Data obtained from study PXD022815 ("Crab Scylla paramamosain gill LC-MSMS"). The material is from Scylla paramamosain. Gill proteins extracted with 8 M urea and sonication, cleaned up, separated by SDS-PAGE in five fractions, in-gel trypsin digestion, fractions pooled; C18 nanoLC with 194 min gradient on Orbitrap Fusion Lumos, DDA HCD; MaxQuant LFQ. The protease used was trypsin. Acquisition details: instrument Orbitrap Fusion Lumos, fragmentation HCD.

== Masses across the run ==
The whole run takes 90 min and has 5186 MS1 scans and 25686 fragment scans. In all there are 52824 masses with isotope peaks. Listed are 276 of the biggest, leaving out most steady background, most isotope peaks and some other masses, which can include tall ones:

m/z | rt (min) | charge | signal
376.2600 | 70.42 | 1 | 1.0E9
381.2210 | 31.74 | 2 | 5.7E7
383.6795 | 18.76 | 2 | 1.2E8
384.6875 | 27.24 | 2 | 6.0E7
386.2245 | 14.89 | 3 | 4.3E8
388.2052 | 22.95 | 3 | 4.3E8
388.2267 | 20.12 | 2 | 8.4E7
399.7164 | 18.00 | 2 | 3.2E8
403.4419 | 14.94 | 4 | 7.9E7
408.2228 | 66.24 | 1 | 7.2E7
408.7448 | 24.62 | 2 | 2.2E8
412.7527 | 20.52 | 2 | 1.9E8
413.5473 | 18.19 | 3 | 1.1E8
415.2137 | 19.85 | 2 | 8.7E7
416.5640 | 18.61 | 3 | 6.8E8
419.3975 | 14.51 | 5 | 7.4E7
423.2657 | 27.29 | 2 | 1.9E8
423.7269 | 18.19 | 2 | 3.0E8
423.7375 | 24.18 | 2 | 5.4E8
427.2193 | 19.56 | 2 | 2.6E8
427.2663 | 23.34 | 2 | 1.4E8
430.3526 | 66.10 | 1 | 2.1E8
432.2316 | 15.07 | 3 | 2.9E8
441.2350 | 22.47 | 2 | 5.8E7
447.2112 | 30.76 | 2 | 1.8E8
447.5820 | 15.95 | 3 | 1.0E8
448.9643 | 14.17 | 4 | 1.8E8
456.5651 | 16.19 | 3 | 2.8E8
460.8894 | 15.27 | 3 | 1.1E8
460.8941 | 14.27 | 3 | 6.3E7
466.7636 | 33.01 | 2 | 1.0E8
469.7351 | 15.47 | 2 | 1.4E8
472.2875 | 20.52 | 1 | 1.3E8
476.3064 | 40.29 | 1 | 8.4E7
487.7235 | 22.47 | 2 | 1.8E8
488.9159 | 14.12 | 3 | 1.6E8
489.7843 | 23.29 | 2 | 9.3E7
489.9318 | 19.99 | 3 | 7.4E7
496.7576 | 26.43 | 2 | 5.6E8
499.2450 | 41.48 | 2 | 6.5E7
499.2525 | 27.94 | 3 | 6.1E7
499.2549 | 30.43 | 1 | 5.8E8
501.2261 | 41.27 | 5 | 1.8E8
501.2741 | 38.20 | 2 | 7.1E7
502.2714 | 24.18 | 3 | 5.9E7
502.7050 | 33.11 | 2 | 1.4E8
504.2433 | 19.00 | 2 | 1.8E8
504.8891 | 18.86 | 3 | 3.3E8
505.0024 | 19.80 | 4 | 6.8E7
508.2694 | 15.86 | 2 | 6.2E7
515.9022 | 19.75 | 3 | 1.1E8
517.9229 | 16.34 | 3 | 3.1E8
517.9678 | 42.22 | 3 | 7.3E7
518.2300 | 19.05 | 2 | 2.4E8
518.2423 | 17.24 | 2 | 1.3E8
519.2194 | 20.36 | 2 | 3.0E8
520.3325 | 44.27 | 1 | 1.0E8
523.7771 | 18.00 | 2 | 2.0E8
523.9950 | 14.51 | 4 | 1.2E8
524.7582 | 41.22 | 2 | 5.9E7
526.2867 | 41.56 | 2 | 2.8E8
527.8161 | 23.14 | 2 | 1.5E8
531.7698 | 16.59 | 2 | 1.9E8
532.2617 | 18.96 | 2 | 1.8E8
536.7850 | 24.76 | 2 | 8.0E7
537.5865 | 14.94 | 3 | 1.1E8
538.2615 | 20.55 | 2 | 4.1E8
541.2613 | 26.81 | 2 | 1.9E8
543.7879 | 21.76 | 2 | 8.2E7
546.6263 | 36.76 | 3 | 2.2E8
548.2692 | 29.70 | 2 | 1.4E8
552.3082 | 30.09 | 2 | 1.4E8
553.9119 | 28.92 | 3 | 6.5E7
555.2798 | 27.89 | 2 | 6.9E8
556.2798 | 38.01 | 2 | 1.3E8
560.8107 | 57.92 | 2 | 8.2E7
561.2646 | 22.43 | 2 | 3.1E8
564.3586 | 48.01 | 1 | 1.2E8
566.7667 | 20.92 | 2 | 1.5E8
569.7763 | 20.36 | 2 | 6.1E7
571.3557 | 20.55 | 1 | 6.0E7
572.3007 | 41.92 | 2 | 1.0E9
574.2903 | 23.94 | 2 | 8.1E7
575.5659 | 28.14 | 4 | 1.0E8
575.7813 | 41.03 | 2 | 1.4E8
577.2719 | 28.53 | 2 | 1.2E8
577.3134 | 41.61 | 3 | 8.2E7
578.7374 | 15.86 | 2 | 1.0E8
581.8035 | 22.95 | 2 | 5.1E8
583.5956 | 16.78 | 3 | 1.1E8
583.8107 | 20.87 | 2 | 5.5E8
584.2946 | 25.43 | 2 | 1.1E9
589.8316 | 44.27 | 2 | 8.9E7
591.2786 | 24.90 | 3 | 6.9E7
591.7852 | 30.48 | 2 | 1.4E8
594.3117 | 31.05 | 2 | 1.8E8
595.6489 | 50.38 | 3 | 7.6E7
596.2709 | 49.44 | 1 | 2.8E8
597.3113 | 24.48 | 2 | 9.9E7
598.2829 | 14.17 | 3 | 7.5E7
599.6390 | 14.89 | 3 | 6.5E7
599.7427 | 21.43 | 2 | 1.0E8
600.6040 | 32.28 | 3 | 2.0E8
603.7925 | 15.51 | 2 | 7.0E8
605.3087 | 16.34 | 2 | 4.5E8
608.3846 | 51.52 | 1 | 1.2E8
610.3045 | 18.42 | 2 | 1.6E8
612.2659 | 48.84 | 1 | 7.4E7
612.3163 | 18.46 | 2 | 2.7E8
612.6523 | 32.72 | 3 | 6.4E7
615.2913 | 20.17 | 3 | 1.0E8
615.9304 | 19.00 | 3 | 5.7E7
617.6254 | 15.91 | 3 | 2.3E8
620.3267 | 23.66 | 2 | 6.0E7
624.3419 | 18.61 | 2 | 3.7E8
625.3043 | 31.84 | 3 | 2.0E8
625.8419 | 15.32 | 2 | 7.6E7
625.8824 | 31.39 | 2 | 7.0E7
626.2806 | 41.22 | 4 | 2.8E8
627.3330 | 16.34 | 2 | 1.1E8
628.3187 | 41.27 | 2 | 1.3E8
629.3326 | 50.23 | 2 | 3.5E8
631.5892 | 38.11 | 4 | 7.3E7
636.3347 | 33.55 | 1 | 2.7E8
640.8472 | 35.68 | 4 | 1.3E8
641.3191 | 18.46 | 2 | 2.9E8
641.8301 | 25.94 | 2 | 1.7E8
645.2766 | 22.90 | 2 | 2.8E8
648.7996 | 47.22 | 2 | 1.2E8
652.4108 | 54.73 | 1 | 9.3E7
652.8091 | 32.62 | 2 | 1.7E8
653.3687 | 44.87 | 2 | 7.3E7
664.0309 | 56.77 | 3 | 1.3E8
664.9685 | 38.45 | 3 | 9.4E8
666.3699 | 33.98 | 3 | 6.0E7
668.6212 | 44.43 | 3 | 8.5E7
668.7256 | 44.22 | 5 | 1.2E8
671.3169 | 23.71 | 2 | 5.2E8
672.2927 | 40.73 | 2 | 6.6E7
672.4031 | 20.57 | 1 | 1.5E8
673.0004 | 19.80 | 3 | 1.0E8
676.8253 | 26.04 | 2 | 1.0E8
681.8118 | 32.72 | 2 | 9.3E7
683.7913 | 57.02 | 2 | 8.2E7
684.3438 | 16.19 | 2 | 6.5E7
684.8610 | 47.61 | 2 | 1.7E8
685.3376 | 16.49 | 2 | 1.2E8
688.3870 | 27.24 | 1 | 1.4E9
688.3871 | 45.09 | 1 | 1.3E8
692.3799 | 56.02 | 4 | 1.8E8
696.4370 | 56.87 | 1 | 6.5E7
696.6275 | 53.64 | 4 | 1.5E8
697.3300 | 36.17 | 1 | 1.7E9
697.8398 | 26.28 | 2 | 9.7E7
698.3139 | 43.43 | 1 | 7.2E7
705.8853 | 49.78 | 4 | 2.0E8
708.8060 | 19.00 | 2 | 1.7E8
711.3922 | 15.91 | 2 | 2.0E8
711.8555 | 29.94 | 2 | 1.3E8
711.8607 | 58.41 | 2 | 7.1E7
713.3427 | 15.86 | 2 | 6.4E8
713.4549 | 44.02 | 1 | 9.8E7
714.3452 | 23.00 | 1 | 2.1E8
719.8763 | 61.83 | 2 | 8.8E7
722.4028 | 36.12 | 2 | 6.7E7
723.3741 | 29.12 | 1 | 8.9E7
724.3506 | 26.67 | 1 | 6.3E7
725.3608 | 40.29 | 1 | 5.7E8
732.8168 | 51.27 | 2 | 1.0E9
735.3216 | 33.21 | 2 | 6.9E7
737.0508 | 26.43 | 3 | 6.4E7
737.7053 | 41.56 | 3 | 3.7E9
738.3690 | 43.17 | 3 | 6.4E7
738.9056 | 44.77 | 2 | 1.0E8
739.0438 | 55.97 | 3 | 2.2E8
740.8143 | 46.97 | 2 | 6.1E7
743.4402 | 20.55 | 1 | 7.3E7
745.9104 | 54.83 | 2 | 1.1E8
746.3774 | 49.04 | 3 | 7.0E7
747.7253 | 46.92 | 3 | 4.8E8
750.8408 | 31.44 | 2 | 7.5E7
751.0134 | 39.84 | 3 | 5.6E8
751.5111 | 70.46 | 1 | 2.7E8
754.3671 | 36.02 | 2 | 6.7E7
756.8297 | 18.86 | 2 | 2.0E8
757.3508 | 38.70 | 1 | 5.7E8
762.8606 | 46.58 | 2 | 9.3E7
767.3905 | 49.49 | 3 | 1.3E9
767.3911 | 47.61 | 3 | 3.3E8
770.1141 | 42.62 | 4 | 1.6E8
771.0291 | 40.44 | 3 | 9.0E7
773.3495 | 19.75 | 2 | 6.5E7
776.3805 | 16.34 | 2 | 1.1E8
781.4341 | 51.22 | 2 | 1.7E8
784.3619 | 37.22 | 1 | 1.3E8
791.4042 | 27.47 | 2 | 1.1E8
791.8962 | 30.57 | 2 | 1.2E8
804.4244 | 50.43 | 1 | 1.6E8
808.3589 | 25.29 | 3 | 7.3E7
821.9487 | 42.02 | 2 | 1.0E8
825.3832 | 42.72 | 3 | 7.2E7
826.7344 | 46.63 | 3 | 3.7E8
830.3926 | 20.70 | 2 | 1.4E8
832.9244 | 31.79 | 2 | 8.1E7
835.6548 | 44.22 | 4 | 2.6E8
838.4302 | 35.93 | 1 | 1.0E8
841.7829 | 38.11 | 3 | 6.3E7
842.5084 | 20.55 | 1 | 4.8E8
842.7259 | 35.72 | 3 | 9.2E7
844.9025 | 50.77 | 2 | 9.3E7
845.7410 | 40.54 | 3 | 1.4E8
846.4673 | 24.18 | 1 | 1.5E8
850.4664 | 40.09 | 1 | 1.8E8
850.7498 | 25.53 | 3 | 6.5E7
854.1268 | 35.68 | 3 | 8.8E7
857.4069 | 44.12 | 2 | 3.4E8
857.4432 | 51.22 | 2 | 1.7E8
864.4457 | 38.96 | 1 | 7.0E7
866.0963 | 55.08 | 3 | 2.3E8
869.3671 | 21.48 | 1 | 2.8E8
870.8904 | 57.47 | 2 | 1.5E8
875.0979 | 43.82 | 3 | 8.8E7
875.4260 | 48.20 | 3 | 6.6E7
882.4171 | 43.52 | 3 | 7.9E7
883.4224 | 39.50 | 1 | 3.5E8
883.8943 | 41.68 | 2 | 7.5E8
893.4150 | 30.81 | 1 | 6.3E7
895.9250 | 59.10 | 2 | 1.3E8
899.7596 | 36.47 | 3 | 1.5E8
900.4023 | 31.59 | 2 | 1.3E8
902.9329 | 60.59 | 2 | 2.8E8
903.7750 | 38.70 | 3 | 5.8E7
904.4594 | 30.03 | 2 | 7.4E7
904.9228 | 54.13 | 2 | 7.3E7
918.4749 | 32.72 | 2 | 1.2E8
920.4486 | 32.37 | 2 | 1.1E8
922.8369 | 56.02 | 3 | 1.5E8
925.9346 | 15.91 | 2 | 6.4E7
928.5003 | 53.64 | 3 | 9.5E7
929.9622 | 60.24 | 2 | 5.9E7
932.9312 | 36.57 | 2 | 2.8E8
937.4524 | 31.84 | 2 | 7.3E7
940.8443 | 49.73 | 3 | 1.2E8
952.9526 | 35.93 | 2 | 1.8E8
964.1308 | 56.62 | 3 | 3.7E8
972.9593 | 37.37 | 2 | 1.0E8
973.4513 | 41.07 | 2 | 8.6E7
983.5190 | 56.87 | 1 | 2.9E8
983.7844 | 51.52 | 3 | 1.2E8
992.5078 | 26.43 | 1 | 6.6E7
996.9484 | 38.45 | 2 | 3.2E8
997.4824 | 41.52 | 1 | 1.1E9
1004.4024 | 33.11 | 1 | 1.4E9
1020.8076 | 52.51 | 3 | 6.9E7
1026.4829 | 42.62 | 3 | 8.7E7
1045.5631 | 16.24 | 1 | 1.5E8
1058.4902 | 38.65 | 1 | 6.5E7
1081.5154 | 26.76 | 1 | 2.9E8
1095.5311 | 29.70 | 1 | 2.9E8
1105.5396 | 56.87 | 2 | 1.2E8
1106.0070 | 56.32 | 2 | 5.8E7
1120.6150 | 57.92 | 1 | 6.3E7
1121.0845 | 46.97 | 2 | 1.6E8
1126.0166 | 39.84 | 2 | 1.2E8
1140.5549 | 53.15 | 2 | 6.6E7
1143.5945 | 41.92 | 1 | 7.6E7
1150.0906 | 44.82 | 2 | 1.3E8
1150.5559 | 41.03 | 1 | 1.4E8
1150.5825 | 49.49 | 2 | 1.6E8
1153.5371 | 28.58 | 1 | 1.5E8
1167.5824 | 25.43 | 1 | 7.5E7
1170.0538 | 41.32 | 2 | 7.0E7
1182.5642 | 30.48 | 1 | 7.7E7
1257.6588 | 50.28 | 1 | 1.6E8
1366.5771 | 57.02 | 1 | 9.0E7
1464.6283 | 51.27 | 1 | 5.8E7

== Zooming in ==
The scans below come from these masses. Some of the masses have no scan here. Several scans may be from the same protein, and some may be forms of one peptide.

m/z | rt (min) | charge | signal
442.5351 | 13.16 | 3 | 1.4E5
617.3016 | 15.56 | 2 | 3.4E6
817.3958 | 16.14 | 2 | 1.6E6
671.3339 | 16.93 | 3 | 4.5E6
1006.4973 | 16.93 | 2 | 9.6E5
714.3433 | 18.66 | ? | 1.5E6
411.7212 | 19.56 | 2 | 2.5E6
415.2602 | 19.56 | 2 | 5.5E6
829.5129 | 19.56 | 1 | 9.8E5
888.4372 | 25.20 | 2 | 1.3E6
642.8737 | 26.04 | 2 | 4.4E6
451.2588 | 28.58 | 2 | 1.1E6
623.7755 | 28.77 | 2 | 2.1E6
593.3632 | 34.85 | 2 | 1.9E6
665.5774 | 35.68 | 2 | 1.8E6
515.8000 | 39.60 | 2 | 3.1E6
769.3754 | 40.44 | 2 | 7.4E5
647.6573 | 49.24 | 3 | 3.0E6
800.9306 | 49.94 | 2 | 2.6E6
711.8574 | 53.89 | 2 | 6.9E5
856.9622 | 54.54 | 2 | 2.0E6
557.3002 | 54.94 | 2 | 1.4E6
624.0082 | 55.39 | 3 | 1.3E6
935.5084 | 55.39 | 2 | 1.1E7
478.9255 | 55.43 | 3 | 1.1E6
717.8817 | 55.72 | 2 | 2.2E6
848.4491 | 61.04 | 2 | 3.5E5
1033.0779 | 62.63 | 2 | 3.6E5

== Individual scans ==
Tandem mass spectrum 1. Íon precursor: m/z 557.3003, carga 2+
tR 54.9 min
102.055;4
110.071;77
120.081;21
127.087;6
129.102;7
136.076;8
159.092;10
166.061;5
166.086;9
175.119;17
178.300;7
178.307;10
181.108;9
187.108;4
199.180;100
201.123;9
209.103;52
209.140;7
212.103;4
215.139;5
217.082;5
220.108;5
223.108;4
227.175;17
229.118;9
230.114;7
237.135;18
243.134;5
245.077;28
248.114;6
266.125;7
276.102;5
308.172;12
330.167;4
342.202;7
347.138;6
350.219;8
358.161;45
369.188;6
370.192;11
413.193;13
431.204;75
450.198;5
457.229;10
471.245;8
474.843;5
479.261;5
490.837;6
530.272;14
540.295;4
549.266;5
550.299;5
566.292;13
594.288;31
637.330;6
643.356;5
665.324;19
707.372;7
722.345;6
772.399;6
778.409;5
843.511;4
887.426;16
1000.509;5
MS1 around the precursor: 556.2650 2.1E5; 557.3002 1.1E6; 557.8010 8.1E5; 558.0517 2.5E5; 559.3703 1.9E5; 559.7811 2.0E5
Peak assignments: 166.086 = y1 +F, 223.108 = y2 +G, 431.204 = y4 +HA, 530.272 = y5 +V, 643.356 = y6 +L, 772.399 = y7 +E, 887.426 = y8 +D, 1000.509 = y9 +L, 227.175 = b2 +LL, 342.202 = b3 +D, 471.245 = b4 +E, 413.193 = y4-H2O, 199.180 = a2, 181.108 = int(HA-CO), 201.123 = int(LD-CO), 209.103 = int(HA), 209.140 = int(VH-CO), 215.139 = int(EL-CO), 217.082 = int(DE-CO), 229.118 = int(LD), 237.135 = int(VH), 243.134 = int(EL), 245.077 = int(DE), 266.125 = int(HAG), 308.172 = int(VHA), 350.219 = int(LVH), 358.161 = int(LDE), 457.229 = int(DELV), 479.261 = int(ELVH), 102.055 = imm E, 110.071 = imm H, 120.081 = imm F
Candidate peptides:
#1 LLDELVHAGF (0.99)

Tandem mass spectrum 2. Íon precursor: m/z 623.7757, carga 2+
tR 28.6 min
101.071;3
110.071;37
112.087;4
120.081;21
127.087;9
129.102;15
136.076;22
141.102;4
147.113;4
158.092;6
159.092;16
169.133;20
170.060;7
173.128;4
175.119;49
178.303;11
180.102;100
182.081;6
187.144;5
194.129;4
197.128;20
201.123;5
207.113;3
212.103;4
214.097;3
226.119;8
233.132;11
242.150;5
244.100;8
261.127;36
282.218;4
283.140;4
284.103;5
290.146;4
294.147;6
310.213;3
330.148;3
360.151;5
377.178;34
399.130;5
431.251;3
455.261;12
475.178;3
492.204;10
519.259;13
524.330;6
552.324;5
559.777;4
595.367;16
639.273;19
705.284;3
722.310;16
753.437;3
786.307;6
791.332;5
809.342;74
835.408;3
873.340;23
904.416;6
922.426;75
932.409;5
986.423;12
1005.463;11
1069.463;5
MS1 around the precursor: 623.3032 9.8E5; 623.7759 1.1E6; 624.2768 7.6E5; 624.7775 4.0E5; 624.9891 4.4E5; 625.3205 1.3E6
Peak assignments: 175.119 = y1 +R, 290.146 = y2 +D, 377.178 = y3 +S, 492.204 = y4 +D, 639.273 = y5 +F, 786.307 = y6 +M[Oxidation], 873.340 = y7 +S, 986.423 = y8 +I, 261.127 = b2 +LM[Oxidation], 158.092 = y1-NH3, 360.151 = y3-NH3, 475.178 = y4-NH3, 722.310 = y6-CH4SO, 809.342 = y7-CH4SO, 922.426 = y8-CH4SO, 1069.463 = y9-CH4SO, 197.128 = b2-CH4SO, 310.213 = b3-CH4SO, 233.132 = a2, 112.087 = imm R-NH3, 120.081 = imm F
Candidate peptides:
#1 LM[Oxidation]ISM[Oxidation]FDSDR (0.99)

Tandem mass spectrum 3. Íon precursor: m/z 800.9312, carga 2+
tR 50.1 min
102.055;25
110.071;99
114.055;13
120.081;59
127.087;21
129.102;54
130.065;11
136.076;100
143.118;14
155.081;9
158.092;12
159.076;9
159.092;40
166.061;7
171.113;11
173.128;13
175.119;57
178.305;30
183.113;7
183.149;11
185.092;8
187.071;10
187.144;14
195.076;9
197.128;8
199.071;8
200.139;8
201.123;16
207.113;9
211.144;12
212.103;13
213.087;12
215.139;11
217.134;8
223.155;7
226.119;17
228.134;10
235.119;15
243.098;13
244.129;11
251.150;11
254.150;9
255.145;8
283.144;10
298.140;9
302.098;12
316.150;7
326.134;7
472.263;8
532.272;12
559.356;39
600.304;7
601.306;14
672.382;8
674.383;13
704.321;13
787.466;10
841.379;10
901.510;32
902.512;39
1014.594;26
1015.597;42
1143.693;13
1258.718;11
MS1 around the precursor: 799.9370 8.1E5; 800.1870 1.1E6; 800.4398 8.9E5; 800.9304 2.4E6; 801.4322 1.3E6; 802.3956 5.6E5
Peak assignments: 175.119 = y1 +R, 559.356 = y5, 674.383 = y6 +D, 787.466 = y7 +I, 901.510 = y8 +N, 1014.594 = y9 +L, 114.055 = b1 +[Acetyl]-A, 243.098 = b2 +E, 158.092 = y1-NH3, 326.134 = b3-H2O, 316.150 = a3, 102.055 = imm E
Candidate peptides:
#1 [Acetyl]-AETDKLNIDSIIAR (0.99)

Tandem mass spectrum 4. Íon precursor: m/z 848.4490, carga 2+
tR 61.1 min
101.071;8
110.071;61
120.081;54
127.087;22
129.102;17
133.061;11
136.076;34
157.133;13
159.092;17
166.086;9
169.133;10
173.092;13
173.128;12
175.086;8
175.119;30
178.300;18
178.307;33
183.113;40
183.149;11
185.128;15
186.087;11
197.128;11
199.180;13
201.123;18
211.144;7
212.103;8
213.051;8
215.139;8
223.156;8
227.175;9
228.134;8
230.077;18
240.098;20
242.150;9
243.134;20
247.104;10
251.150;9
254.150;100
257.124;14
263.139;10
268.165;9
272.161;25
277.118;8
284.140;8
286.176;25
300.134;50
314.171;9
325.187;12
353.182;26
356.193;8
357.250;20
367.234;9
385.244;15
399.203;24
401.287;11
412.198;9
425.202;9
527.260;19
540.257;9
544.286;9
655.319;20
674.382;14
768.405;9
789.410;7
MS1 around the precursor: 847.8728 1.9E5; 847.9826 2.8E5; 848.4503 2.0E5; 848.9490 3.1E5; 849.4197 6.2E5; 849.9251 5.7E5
Peak assignments: 175.119 = y1 +R, 401.287 = y3 +LL, 674.382 = y6 +TGD, 789.410 = y7 +D, 240.098 = b2 +[Gln->pyro-Glu]-QQ, 353.182 = b3 +L, 212.103 = a2, 325.187 = a3, 101.071 = imm Q
Candidate peptides:
#1 [Gln->pyro-Glu]-QQLEALQLDTGDLLR (0.90)

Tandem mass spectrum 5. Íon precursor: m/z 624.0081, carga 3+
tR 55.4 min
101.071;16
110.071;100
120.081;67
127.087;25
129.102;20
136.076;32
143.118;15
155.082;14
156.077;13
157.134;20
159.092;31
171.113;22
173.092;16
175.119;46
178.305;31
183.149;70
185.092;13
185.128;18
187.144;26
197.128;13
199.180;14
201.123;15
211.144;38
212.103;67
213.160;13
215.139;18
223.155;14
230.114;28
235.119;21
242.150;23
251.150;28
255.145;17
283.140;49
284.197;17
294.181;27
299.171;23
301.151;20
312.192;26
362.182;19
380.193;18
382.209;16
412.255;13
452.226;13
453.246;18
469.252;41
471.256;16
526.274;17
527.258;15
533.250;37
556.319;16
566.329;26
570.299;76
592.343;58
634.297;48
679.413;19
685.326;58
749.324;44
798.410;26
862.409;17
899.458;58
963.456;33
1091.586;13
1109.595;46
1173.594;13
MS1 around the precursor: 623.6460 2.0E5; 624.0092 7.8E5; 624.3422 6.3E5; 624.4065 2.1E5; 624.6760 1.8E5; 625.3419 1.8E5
Peak assignments: 175.119 = y1 +R, 533.250 = y4 +PM[Oxidation]N, 634.297 = y5 +T, 749.324 = y6 +D, 862.409 = y7 +L, 963.456 = y8 +T, 1173.594 = y10 +PI, 230.114 = b3 +GAT, 301.151 = b4 +A, 471.256 = b6 +VA, 469.252 = y4-CH4SO, 570.299 = y5-CH4SO, 685.326 = y6-CH4SO, 798.410 = y7-CH4SO, 899.458 = y8-CH4SO, 1109.595 = y10-CH4SO, 212.103 = b3-H2O, 283.140 = b4-H2O, 382.209 = b5-H2O, 453.246 = b6-H2O, 566.329 = b7-H2O, 679.413 = b8-H2O, 101.071 = a2, 242.150 = int(AVA), 284.197 = int(VAI), 294.181 = int(PIT-H2O), 312.192 = int(PIT)
Candidate peptides:
#1 GATAVAILPITLDTPM[Oxidation]NR (0.99)

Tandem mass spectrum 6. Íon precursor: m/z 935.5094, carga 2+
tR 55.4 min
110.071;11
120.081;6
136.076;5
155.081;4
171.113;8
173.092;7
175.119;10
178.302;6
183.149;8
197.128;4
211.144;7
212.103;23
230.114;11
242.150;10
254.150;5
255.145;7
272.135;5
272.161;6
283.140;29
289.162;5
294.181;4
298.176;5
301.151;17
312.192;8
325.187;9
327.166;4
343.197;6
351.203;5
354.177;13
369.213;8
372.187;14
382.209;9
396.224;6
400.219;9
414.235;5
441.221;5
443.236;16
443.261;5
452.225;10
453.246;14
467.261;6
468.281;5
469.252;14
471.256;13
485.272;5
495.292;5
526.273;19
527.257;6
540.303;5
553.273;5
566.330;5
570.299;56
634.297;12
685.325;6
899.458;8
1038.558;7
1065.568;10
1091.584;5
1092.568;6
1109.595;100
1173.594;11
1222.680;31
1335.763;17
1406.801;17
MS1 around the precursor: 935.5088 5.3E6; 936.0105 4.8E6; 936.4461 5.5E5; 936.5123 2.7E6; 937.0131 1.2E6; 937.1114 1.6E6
Same neutral mass as scan 5, at another charge and at about the same time. The peaks in common include scan 5's b3, b4, b6, y1, y5 and y10.
Peak assignments: 175.119 = y1 +R, 289.162 = y2 +N, 634.297 = y5 +TPM[Oxidation], 1173.594 = y10, 230.114 = b3 +GAT, 301.151 = b4 +A, 400.219 = b5 +V, 471.256 = b6 +A, 272.135 = y2-NH3, 469.252 = y4-CH4SO, 570.299 = y5-CH4SO, 685.325 = y6-CH4SO, 899.458 = y8-CH4SO, 1109.595 = y10-CH4SO, 1222.680 = y11-CH4SO, 1335.763 = y12-CH4SO, 1406.801 = y13-CH4SO, 212.103 = b3-H2O, 283.140 = b4-H2O, 382.209 = b5-H2O, 453.246 = b6-H2O, 566.330 = b7-H2O, 443.261 = a6, 242.150 = int(AVA), 254.150 = int(TAV-H2O), 272.161 = int(TAV), 294.181 = int(PIT-H2O), 312.192 = int(PIT), 343.197 = int(ATAV), 540.303 = int(PITLD)
Candidate peptides:
#1 GATAVAILPITLDTPM[Oxidation]NR (0.90)

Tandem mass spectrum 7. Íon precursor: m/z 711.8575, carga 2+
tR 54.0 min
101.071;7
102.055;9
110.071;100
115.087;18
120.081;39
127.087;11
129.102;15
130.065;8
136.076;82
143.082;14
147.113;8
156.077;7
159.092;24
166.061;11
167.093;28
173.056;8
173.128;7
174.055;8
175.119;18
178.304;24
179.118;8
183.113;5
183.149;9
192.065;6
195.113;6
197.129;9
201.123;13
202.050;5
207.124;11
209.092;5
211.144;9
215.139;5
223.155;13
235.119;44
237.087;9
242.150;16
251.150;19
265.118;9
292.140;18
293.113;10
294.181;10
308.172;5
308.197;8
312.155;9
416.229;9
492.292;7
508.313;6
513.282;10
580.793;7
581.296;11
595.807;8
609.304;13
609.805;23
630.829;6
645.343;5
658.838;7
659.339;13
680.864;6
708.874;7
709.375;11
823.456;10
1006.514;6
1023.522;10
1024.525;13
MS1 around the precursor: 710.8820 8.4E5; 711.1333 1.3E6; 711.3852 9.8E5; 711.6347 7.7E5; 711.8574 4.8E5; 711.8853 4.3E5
Peak assignments: 147.113 = y1 +K, 294.181 = y2 +F, 508.313 = y4 +TL, 823.456 = y7 +SLD, 143.082 = b2 +AA, 129.102 = y1-H2O, 115.087 = a2, 120.081 = imm F
Candidate peptides:
#1 AAGDGDISLDTLFK (0.75)
#2 another sequence or form (0.25)

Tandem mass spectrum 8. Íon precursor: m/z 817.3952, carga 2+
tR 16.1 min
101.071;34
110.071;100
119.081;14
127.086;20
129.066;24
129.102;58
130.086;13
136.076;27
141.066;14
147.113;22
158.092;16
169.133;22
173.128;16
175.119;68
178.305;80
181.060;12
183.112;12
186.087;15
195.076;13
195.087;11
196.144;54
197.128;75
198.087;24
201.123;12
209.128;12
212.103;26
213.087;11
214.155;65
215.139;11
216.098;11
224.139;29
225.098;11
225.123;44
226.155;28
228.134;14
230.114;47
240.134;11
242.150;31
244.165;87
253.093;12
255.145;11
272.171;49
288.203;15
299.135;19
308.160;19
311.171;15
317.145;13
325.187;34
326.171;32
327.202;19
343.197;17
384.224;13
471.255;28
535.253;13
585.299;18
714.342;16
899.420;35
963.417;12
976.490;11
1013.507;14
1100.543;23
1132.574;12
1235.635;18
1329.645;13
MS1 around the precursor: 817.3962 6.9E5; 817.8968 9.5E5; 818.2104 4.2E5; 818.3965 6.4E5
Peak assignments: 147.113 = y1 +K, 244.165 = y2 +P, 535.253 = y5 +SGM[Oxidation], 963.417 = y9, 242.150 = b2 +QL, 343.197 = b3 +T, 471.255 = b4 +Q, 129.102 = y1-H2O, 130.086 = y1-NH3, 226.155 = y2-H2O, 327.202 = y3-CH4SO, 384.224 = y4-CH4SO, 585.299 = y6-CH4SO, 714.342 = y7-CH4SO, 899.420 = y9-CH4SO, 224.139 = b2-H2O, 225.123 = b2-NH3, 325.187 = b3-H2O, 326.171 = b3-NH3, 101.071 = a1, 214.155 = a2, 299.135 = int(TQS-H2O), 317.145 = int(TQS)
Candidate peptides:
#1 QLTQSLGQENSGM[Oxidation]PK (0.99)

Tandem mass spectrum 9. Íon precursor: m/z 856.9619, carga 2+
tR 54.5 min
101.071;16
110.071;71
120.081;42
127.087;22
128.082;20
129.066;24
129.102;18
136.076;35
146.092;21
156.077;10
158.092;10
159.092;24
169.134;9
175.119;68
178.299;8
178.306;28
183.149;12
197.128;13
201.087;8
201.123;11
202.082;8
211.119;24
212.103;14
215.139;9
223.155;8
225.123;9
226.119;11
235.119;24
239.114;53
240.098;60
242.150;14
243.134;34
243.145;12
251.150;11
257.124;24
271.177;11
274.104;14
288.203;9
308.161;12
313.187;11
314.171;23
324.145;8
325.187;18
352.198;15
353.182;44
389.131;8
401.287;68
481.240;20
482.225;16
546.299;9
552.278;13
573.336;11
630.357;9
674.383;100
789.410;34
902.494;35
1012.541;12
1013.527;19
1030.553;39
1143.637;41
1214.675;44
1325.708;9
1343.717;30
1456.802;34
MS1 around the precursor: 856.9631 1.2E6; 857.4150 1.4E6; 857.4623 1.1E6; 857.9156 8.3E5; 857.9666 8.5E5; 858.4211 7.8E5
Relative to scan 4, the neutral mass is about 17.03 Da heavier. Recurring here: that scan's y1, y3, y6 and y7. Moved by the same mass: that scan's b2 to 257.124.
Peak assignments: 175.119 = y1 +R, 288.203 = y2 +L, 401.287 = y3 +L, 573.336 = y5 +GD, 674.383 = y6 +T, 789.410 = y7 +D, 902.494 = y8 +L, 1030.553 = y9 +Q, 1143.637 = y10 +L, 1214.675 = y11 +A, 1343.717 = y12 +E, 1456.802 = y13 +L, 257.124 = b2 +QQ, 158.092 = y1-NH3, 271.177 = y2-NH3, 1012.541 = y9-H2O, 1013.527 = y9-NH3, 1325.708 = y12-H2O, 239.114 = b2-H2O, 240.098 = b2-NH3, 352.198 = b3-H2O, 353.182 = b3-NH3, 481.240 = b4-H2O, 482.225 = b4-NH3, 552.278 = b5-H2O, 101.071 = a1, 201.087 = int(EA), 215.139 = int(LE-CO), 225.123 = int(LE-H2O), 242.150 = int(QL), 243.134 = int(LE), 274.104 = int(DTG), 313.187 = int(ALQ), 314.171 = int(LEA), 389.131 = int(DTGD)
Candidate peptides:
#1 QQLEALQLDTGDLLR (0.99)

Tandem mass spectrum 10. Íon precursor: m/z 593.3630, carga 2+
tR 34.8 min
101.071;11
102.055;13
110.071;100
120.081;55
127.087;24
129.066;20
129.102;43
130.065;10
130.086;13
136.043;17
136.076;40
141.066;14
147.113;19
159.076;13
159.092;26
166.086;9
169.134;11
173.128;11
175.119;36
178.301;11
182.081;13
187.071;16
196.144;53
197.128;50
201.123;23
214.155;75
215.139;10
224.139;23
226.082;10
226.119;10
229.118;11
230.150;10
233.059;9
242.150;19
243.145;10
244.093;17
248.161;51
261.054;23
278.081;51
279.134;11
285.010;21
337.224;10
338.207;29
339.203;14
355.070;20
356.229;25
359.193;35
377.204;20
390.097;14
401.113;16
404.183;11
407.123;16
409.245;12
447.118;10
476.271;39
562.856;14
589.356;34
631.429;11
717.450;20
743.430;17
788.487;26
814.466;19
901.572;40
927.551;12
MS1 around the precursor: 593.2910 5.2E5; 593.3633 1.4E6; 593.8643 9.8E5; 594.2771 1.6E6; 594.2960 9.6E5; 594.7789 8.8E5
Peak assignments: nothing assigned
Candidate peptides: unidentified

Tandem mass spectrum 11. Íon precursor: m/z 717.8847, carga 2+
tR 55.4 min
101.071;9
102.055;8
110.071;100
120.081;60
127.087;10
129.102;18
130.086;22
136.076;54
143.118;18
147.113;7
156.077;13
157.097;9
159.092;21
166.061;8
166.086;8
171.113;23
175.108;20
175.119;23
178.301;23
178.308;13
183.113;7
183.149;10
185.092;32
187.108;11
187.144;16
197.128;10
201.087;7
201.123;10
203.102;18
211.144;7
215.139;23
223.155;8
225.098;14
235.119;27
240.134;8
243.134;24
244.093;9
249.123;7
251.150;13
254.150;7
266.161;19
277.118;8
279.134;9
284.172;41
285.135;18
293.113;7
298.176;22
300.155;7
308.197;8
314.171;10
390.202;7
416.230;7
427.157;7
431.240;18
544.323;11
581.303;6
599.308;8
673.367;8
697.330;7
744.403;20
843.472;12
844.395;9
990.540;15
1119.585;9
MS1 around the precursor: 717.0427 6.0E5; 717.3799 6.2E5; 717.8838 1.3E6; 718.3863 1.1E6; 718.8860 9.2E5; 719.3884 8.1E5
Peak assignments: 147.113 = y1 +K, 284.172 = y2 +H, 431.240 = y3 +F, 544.323 = y4 +L, 673.367 = y5 +E, 744.403 = y6 +A, 843.472 = y7 +V, 990.540 = y8 +F, 1119.585 = y9 +E, 203.102 = b2 +TT, 129.102 = y1-H2O, 130.086 = y1-NH3, 266.161 = y2-H2O, 185.092 = b2-H2O, 298.176 = b3-H2O, 175.108 = a2, 143.118 = int(VA-CO), 171.113 = int(VA), 187.144 = int(TL-CO), 197.128 = int(TL-H2O), 201.087 = int(AE), 215.139 = int(TL), 243.134 = int(LE), 249.123 = int(EF-CO), 277.118 = int(EF), 285.135 = int(FH), 300.155 = int(VAE), 314.171 = int(AEL), 390.202 = int(LEF), 102.055 = imm E, 110.071 = imm H, 120.081 = imm F
Candidate peptides:
#1 TTLEFVAELFHK (0.99)

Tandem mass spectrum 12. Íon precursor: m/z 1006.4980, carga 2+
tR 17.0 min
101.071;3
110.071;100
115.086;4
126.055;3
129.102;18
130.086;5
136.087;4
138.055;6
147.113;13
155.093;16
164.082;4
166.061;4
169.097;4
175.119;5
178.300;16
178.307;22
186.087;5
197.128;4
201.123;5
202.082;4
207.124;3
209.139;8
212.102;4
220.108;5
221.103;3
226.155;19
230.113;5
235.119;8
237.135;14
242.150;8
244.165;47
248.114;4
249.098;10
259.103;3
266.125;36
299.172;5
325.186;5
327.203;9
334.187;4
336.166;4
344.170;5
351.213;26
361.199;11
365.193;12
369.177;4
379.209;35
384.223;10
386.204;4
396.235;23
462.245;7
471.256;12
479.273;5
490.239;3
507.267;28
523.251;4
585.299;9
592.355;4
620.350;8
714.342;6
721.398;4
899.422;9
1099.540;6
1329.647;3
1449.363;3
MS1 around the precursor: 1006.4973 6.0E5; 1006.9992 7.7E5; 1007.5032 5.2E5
Compared with scan 8, the neutral mass is about 378.21 Da heavier. The peaks in common include that scan's y1 and y2. Shifted by that mass: that scan's b2 to 620.350 (b6 here), b3 to 721.398 (b7 here).
Peak assignments: 147.113 = y1 +K, 244.165 = y2 +P, 242.150 = b3 +AAV, 379.209 = b4 +H, 507.267 = b5 +Q, 620.350 = b6 +L, 721.398 = b7 +T, 129.102 = y1-H2O, 130.086 = y1-NH3, 226.155 = y2-H2O, 327.203 = y3-CH4SO, 384.223 = y4-CH4SO, 471.256 = y5-CH4SO, 585.299 = y6-CH4SO, 714.342 = y7-CH4SO, 899.422 = y9-CH4SO, 1099.540 = y11-CH4SO, 361.199 = b4-H2O, 490.239 = b5-NH3, 115.086 = a2, 351.213 = a4, 479.273 = a5, 592.355 = a6, 259.103 = int(NSG), 299.172 = int(LGQ), 365.193 = int(VHQ), 386.204 = int(QSLG), 101.071 = imm Q, 110.071 = imm H
Candidate peptides:
#1 AAVHQLTQSLGQENSGM[Oxidation]PK (0.90)

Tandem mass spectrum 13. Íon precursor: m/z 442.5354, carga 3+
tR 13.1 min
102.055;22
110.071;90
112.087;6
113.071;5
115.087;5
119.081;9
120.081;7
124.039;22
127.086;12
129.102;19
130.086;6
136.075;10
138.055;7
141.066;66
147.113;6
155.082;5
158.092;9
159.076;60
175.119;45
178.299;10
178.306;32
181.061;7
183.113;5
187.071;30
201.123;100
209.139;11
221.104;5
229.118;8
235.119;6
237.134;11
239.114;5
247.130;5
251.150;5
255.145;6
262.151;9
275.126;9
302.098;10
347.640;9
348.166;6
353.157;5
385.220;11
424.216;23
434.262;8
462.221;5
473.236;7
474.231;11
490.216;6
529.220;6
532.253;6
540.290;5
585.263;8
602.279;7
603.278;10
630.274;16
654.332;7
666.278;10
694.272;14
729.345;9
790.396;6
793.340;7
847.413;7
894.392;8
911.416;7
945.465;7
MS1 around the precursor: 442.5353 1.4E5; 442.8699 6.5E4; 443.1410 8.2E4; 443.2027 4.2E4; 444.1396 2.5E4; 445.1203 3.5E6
Peak assignments: nothing assigned
Candidate peptides: unassigned

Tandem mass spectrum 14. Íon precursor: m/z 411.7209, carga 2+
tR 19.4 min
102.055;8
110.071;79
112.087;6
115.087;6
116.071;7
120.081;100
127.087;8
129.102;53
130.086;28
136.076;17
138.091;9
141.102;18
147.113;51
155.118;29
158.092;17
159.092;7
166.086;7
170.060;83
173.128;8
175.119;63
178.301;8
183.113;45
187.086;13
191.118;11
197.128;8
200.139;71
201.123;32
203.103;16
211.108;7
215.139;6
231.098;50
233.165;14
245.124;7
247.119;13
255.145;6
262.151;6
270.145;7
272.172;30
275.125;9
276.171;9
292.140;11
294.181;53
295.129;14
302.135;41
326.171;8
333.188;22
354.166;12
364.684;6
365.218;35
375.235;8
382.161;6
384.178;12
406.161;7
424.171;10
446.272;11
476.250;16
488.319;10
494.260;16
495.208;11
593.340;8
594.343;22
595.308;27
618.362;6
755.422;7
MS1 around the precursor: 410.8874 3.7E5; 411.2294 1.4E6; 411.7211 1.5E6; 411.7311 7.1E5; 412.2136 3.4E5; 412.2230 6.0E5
Peak assignments: 147.113 = y1 +K, 294.181 = y2 +F, 365.218 = y3 +A, 494.260 = y4 +E, 595.308 = y5 +T, 129.102 = y1-H2O, 130.086 = y1-NH3, 276.171 = y2-H2O, 476.250 = y4-H2O, 211.108 = b2-NH3, 200.139 = a2, 302.135 = int(TEA), 102.055 = imm E, 120.081 = imm F
Candidate peptides:
#1 NLTEAFK (0.99)

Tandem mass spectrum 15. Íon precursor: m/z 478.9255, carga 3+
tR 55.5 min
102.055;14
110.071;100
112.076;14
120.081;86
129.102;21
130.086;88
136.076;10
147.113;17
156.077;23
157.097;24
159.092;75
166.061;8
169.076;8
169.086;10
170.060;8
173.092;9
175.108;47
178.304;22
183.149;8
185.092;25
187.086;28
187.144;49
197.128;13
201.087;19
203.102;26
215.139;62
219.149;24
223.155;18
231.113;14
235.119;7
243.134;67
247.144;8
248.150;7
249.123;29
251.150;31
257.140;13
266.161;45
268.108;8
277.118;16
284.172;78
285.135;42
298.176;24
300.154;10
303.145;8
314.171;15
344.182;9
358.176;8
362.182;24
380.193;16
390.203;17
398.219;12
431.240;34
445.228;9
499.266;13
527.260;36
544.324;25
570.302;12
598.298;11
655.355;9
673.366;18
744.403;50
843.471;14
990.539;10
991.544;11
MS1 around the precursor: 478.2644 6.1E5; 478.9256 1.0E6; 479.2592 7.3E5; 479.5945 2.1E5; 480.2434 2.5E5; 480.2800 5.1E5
Same neutral mass as scan 11, at another charge and at about the same time. Recurring here: that scan's y1, y2, y3, y4, y5, y6, y7 and y8.
Peak assignments: 147.113 = y1 +K, 284.172 = y2 +H, 431.240 = y3 +F, 544.324 = y4 +L, 673.366 = y5 +E, 744.403 = y6 +A, 843.471 = y7 +V, 990.539 = y8 +F, 203.102 = b2 +TT, 445.228 = b4 +LE, 129.102 = y1-H2O, 130.086 = y1-NH3, 266.161 = y2-H2O, 655.355 = y5-H2O, 185.092 = b2-H2O, 298.176 = b3-H2O, 175.108 = a2, 173.092 = int(AE-CO), 187.144 = int(TL-CO), 197.128 = int(TL-H2O), 201.087 = int(AE), 215.139 = int(TL), 219.149 = int(FV-CO), 243.134 = int(LE), 247.144 = int(FV), 249.123 = int(EF-CO), 257.140 = int(FH-CO), 277.118 = int(EF), 285.135 = int(FH), 300.154 = int(VAE), 314.171 = int(AEL), 344.182 = int(TLE), 390.203 = int(LEF), 398.219 = int(LFH), 527.260 = int(ELFH), 102.055 = imm E, 110.071 = imm H, 120.081 = imm F, 991.544 = y8 13C
Candidate peptides:
#1 TTLEFVAELFHK (0.99)

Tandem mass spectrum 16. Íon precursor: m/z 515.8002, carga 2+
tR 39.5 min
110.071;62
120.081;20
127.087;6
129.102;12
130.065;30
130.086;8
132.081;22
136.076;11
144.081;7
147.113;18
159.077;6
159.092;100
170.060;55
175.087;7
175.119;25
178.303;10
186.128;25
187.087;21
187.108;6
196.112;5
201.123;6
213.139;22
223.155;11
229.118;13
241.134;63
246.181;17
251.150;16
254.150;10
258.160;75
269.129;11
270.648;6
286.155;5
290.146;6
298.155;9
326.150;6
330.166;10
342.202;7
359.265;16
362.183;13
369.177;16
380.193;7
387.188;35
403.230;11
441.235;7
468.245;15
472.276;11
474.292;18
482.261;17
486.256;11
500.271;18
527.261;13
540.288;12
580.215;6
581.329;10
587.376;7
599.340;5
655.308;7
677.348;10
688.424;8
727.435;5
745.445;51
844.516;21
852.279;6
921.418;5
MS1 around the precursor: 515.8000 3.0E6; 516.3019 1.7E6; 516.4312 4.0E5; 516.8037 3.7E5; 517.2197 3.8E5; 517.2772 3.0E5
Peak assignments: 147.113 = y1 +K, 246.181 = y2 +V, 359.265 = y3 +L, 474.292 = y4 +D, 587.376 = y5 +I, 688.424 = y6 +T, 745.445 = y7 +G, 844.516 = y8 +V, 286.155 = b2 +WV, 129.102 = y1-H2O, 130.086 = y1-NH3, 727.435 = y7-H2O, 258.160 = a2, 330.166 = int(TID), 342.202 = int(IDL), 387.188 = int(GTID), 159.092 = imm W
Candidate peptides:
#1 WVGTIDLVK (0.99)

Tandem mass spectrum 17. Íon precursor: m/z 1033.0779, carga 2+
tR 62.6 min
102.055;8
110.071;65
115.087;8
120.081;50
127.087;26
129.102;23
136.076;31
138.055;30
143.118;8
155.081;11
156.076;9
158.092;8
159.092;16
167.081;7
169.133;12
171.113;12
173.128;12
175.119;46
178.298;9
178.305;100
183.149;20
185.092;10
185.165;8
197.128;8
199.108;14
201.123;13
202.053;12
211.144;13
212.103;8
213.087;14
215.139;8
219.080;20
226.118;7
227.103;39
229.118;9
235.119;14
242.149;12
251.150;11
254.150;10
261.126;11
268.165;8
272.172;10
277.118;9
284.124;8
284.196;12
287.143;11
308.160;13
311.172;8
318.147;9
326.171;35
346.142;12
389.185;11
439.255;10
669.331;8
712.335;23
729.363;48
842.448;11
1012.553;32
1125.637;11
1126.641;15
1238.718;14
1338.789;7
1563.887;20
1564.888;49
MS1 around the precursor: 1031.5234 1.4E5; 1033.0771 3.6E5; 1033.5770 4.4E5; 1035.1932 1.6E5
Peak assignments: 175.119 = y1 +R, 729.363 = y8, 842.448 = y9 +L, 1012.553 = y11 +GL, 1125.637 = y12 +L, 1238.718 = y13 +L, 1563.887 = y16 +PEV, 219.080 = b2 +AM[Oxidation], 389.185 = b4 +LG, 158.092 = y1-NH3, 712.335 = y8-NH3, 155.081 = b2-CH4SO, 268.165 = b3-CH4SO, 212.103 = int(PGG), 284.196 = int(LGL), 308.160 = int(PEV-H2O), 318.147 = int(M[Oxidation]LG), 326.171 = int(PEV), 439.255 = int(LPEV), 102.055 = imm E, 1126.641 = y12 13C
Candidate peptides:
#1 AM[Oxidation]LGLPEVLLGLLPGGGGTQR (0.90)

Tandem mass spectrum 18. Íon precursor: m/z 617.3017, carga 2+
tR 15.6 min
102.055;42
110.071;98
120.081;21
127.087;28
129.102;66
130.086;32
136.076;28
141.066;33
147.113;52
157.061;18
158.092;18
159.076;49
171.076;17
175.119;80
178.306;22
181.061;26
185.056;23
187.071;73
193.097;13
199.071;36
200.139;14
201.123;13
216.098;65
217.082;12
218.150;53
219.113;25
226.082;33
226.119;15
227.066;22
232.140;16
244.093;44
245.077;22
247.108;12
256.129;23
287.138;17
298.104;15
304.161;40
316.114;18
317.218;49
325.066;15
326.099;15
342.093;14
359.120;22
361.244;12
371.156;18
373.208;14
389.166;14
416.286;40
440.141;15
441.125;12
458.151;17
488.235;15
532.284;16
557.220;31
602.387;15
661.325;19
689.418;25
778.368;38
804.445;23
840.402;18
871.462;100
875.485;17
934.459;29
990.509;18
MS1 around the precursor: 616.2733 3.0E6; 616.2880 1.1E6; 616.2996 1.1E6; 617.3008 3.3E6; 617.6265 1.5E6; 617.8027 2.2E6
Peak assignments: 147.113 = y1 +K, 218.150 = y2 +A, 317.218 = y3 +V, 416.286 = y4 +V, 602.387 = y6 +SV, 689.418 = y7 +S, 804.445 = y8 +D, 875.485 = y9 +A, 990.509 = y10 +D, 244.093 = b2 +NE, 359.120 = b3 +D, 129.102 = y1-H2O, 130.086 = y1-NH3, 200.139 = y2-H2O, 201.123 = y2-NH3, 226.082 = b2-H2O, 227.066 = b2-NH3, 342.093 = b3-NH3, 216.098 = a2, 373.208 = int(SSVV), 389.166 = int(DSSV), 102.055 = imm E
Candidate peptides:
#1 NEDADSSVVVAK (0.99)
Probably mixed in: ADEAVENNHPLEVNSGR (3+, m/z 617.63): 175.119 = y1, 187.071 = b2, 232.140 = y2, 316.114 = b3, 532.284 = y5, 661.325 = y6, 871.462 = y8

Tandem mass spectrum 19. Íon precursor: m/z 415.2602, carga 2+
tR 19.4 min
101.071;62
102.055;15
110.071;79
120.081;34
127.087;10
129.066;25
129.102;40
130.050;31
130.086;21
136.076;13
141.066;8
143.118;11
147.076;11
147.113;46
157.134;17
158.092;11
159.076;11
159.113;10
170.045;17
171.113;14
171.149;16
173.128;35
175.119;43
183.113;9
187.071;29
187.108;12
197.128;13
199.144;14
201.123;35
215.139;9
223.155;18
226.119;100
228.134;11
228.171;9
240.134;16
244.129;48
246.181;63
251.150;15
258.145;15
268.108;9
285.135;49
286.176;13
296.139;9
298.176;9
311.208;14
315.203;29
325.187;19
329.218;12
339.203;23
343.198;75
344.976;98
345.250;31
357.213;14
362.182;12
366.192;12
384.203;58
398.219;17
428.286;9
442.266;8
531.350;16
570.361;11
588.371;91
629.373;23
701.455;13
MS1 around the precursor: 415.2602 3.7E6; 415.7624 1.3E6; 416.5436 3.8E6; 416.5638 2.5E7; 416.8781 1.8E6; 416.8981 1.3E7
Peak assignments: 147.113 = y1 +K, 246.181 = y2 +V, 345.250 = y3 +V, 531.350 = y5 +SV, 588.371 = y6 +G, 701.455 = y7 +L, 129.066 = b2 +GA, 129.102 = y1-H2O, 130.086 = y1-NH3, 228.171 = y2-H2O, 570.361 = y6-H2O, 286.176 = y6-NH3(2+), 101.071 = a2, 226.119 = int(GSV-H2O), 240.134 = int(LGS-H2O), 244.129 = int(GSV), 258.145 = int(LGS), 343.198 = int(GSVV), 357.213 = int(LGSV)
Candidate peptides:
#1 GALGSVVVK (0.99)

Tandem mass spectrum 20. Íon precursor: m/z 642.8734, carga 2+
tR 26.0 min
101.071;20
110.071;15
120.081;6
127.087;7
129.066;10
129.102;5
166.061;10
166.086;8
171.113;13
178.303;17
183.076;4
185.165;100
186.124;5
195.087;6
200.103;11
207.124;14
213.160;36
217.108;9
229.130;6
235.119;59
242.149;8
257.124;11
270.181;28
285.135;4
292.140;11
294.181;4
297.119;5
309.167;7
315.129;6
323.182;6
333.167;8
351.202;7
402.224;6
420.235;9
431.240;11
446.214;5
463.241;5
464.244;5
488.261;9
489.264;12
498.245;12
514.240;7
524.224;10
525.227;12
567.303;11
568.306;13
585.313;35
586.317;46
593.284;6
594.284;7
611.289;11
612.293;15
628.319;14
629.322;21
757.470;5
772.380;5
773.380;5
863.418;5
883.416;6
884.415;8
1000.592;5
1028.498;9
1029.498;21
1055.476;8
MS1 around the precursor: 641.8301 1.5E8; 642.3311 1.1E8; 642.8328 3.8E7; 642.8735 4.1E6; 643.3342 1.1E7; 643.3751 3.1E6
Peak assignments: nothing assigned
Candidate peptides: unidentified

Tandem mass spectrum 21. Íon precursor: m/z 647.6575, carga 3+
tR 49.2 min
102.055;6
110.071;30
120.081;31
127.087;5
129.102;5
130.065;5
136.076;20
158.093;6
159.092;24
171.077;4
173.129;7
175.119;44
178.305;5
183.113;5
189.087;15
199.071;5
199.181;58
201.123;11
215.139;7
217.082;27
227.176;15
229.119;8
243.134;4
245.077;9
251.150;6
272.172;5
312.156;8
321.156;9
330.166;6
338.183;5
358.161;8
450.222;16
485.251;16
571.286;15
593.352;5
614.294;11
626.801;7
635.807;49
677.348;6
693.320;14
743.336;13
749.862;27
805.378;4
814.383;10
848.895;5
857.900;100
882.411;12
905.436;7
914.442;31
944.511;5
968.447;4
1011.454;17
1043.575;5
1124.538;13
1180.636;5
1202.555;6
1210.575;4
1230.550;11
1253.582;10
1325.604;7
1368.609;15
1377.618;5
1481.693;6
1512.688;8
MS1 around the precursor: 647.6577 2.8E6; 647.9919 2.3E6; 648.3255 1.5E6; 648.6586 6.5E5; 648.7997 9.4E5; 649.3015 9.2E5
Peak assignments: 175.119 = y1 +R, 338.183 = y2 +Y, 485.251 = y3 +F, 614.294 = y4 +E, 743.336 = y5 +E, 450.222 = y6(2+) +R, 571.286 = y8(2+) +LE, 635.807 = y9(2+) +E, 693.320 = y10(2+) +D, 749.862 = y11(2+) +L, 814.383 = y12(2+) +E, 857.900 = y13(2+) +S, 914.442 = y14(2+) +L, 227.176 = b2 +IL, 158.093 = y1-NH3, 321.156 = y2-NH3, 882.411 = y6-NH3, 1011.454 = y7-NH3, 1124.538 = y8-NH3, 1253.582 = y9-NH3, 626.801 = y9-H2O(2+), 1368.609 = y10-NH3, 1481.693 = y11-NH3, 805.378 = y12-H2O(2+), 848.895 = y13-H2O(2+), 905.436 = y14-H2O(2+), 199.181 = a2, 173.129 = int(LS-CO), 183.113 = int(LS-H2O), 189.087 = int(SE-CO), 199.071 = int(SE-H2O), 201.123 = int(LS), 215.139 = int(EL-CO), 217.082 = int(SE), 229.119 = int(LD), 243.134 = int(EL), 245.077 = int(DE), 312.156 = int(LSE-H2O), 330.166 = int(LSE), 358.161 = int(ELD), 102.055 = imm E, 120.081 = imm F, 136.076 = imm Y
Candidate peptides:
#1 ILSELDELEREEFYR (0.99)

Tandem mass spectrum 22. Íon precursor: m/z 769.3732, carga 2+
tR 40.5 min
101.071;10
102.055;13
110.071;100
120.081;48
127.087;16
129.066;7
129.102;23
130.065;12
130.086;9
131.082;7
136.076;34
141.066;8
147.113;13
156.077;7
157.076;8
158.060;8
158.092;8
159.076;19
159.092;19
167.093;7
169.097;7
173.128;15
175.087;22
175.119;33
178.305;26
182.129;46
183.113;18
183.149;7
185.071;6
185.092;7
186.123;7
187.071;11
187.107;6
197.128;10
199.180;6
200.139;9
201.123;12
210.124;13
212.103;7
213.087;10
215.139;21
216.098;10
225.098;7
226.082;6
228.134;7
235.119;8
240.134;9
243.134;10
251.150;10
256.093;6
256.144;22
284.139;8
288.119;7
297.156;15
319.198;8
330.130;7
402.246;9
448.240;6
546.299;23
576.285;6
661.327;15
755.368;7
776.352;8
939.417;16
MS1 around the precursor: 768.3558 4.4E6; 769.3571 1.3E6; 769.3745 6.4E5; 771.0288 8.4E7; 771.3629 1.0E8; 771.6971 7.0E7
Peak assignments: 147.113 = y1 +K, 319.198 = y3 +TA, 448.240 = y4 +E, 159.076 = b2 +TG, 288.119 = b3 +E, 129.102 = y1-H2O, 130.086 = y1-NH3, 200.139 = y2-H2O, 201.123 = y2-NH3, 141.066 = b2-H2O, 131.082 = a2, 102.055 = imm E, 120.081 = imm F
Candidate peptides:
#1 TGENVEEAFLETAK (0.90)

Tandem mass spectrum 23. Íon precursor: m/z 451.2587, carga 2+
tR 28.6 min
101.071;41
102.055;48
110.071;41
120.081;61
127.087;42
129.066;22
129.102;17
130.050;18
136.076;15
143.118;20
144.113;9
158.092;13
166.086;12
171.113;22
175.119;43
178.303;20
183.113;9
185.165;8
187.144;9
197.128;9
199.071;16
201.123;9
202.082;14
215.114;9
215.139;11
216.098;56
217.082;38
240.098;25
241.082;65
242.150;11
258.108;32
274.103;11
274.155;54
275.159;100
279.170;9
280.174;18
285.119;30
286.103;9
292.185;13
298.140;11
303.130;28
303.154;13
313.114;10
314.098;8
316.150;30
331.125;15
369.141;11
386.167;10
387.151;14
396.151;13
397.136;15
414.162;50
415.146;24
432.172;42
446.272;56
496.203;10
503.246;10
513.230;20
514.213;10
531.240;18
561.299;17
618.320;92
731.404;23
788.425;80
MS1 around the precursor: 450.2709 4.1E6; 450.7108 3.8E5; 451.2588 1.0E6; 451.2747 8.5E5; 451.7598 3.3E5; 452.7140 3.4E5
Peak assignments: 175.119 = y1 +R, 446.272 = y4 +TLG, 561.299 = y5 +D, 618.320 = y6 +G, 731.404 = y7 +L, 788.425 = y8 +G, 171.113 = b2 +LG, 158.092 = y1-NH3, 215.114 = y2-NH3, 143.118 = a2, 274.103 = int(GDT)
Candidate peptides:
#1 LGLGDTLGR (0.99)

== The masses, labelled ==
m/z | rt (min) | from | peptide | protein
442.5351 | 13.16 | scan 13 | unassigned | -
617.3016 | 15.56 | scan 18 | NEDADSSVVVAK | Dihydropteridine reductase (A0AAW0UAF1)
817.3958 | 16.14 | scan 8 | QLTQSLGQENSGM[Oxidation]PK | Dihydropteridine reductase (A0AAW0UAF1)
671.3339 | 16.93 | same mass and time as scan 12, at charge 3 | AAVHQLTQSLGQENSGM[Oxidation]PK | Dihydropteridine reductase (A0AAW0UAF1)
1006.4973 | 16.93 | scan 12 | AAVHQLTQSLGQENSGM[Oxidation]PK | Dihydropteridine reductase (A0AAW0UAF1)
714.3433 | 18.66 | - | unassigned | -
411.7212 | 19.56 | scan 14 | NLTEAFK | EF-hand domain-containing protein (A0AAW0TUB6)
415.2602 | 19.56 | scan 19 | GALGSVVVK | Dihydropteridine reductase (A0AAW0UAF1)
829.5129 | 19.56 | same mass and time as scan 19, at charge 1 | GALGSVVVK | Dihydropteridine reductase (A0AAW0UAF1)
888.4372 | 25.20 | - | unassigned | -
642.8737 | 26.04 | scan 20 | unassigned | -
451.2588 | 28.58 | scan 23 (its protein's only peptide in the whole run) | LGLGDTLGR | Uncharacterized protein (A0AAW0SFV1) (rests on one peptide)
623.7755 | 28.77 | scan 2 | LM[Oxidation]ISM[Oxidation]FDSDR | EF-hand domain-containing protein (A0AAW0TUB6)
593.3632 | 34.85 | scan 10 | unassigned | -
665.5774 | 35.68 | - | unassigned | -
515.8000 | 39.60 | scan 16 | WVGTIDLVK | Dihydropteridine reductase (A0AAW0UAF1)
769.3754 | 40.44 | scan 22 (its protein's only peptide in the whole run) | TGENVEEAFLETAK | Ras-related protein Rab-14 (A0AAW0T4R7) (rests on one peptide)
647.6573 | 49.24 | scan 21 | ILSELDELEREEFYR | V-type proton ATPase subunit D (A0AAW0SSM8)
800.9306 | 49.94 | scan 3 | [Acetyl]-AETDKLNIDSIIAR | Serine/threonine-protein phosphatase (A0AAW0TTT3)
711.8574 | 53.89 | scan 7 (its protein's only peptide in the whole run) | AAGDGDISLDTLFK (uncertain) | MSP domain-containing protein (A0AAW0T2V0), if the peptide is right (rests on one peptide)
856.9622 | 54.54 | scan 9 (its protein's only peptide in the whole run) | QQLEALQLDTGDLLR | Phenazine biosynthesis-like domain-containing protein (A0AAW0T614) (rests on one peptide)
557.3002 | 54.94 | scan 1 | LLDELVHAGF | Trifunctional enzyme subunit alpha, mitochondrial (A0AAW0SVH0)
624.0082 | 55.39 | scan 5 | GATAVAILPITLDTPM[Oxidation]NR | Dihydropteridine reductase (A0AAW0UAF1)
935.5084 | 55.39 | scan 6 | GATAVAILPITLDTPM[Oxidation]NR | Dihydropteridine reductase (A0AAW0UAF1)
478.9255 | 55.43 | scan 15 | TTLEFVAELFHK | Dihydropteridine reductase (A0AAW0UAF1)
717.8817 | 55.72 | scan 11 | TTLEFVAELFHK | Dihydropteridine reductase (A0AAW0UAF1)
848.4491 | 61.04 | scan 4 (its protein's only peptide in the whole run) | [Gln->pyro-Glu]-QQLEALQLDTGDLLR | Phenazine biosynthesis-like domain-containing protein (A0AAW0T614) (rests on one peptide)
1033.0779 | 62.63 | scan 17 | AM[Oxidation]LGLPEVLLGLLPGGGGTQR | Trifunctional enzyme subunit alpha, mitochondrial (A0AAW0SVH0)

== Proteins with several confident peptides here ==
- Scans 1 and 17: 2 peptides of Trifunctional enzyme subunit alpha, mitochondrial (O3P69_019337, A0AAW0SVH0). These scans cover residues 163-183 and 615-624 of its 761 residues.
- Scans 2 and 14: 2 peptides of EF-hand domain-containing protein (O3P69_013043, A0AAW0TUB6). These scans cover residues 161-170 and 253-259 of its 285 residues.
- Scans 5, 6, 8, 11, 12, 15, 16, 18 and 19: 7 peptides of Dihydropteridine reductase (O3P69_005204, A0AAW0UAF1). These scans cover residues 44-52, 60-80, 179-215 and 227-238 of its 267 residues.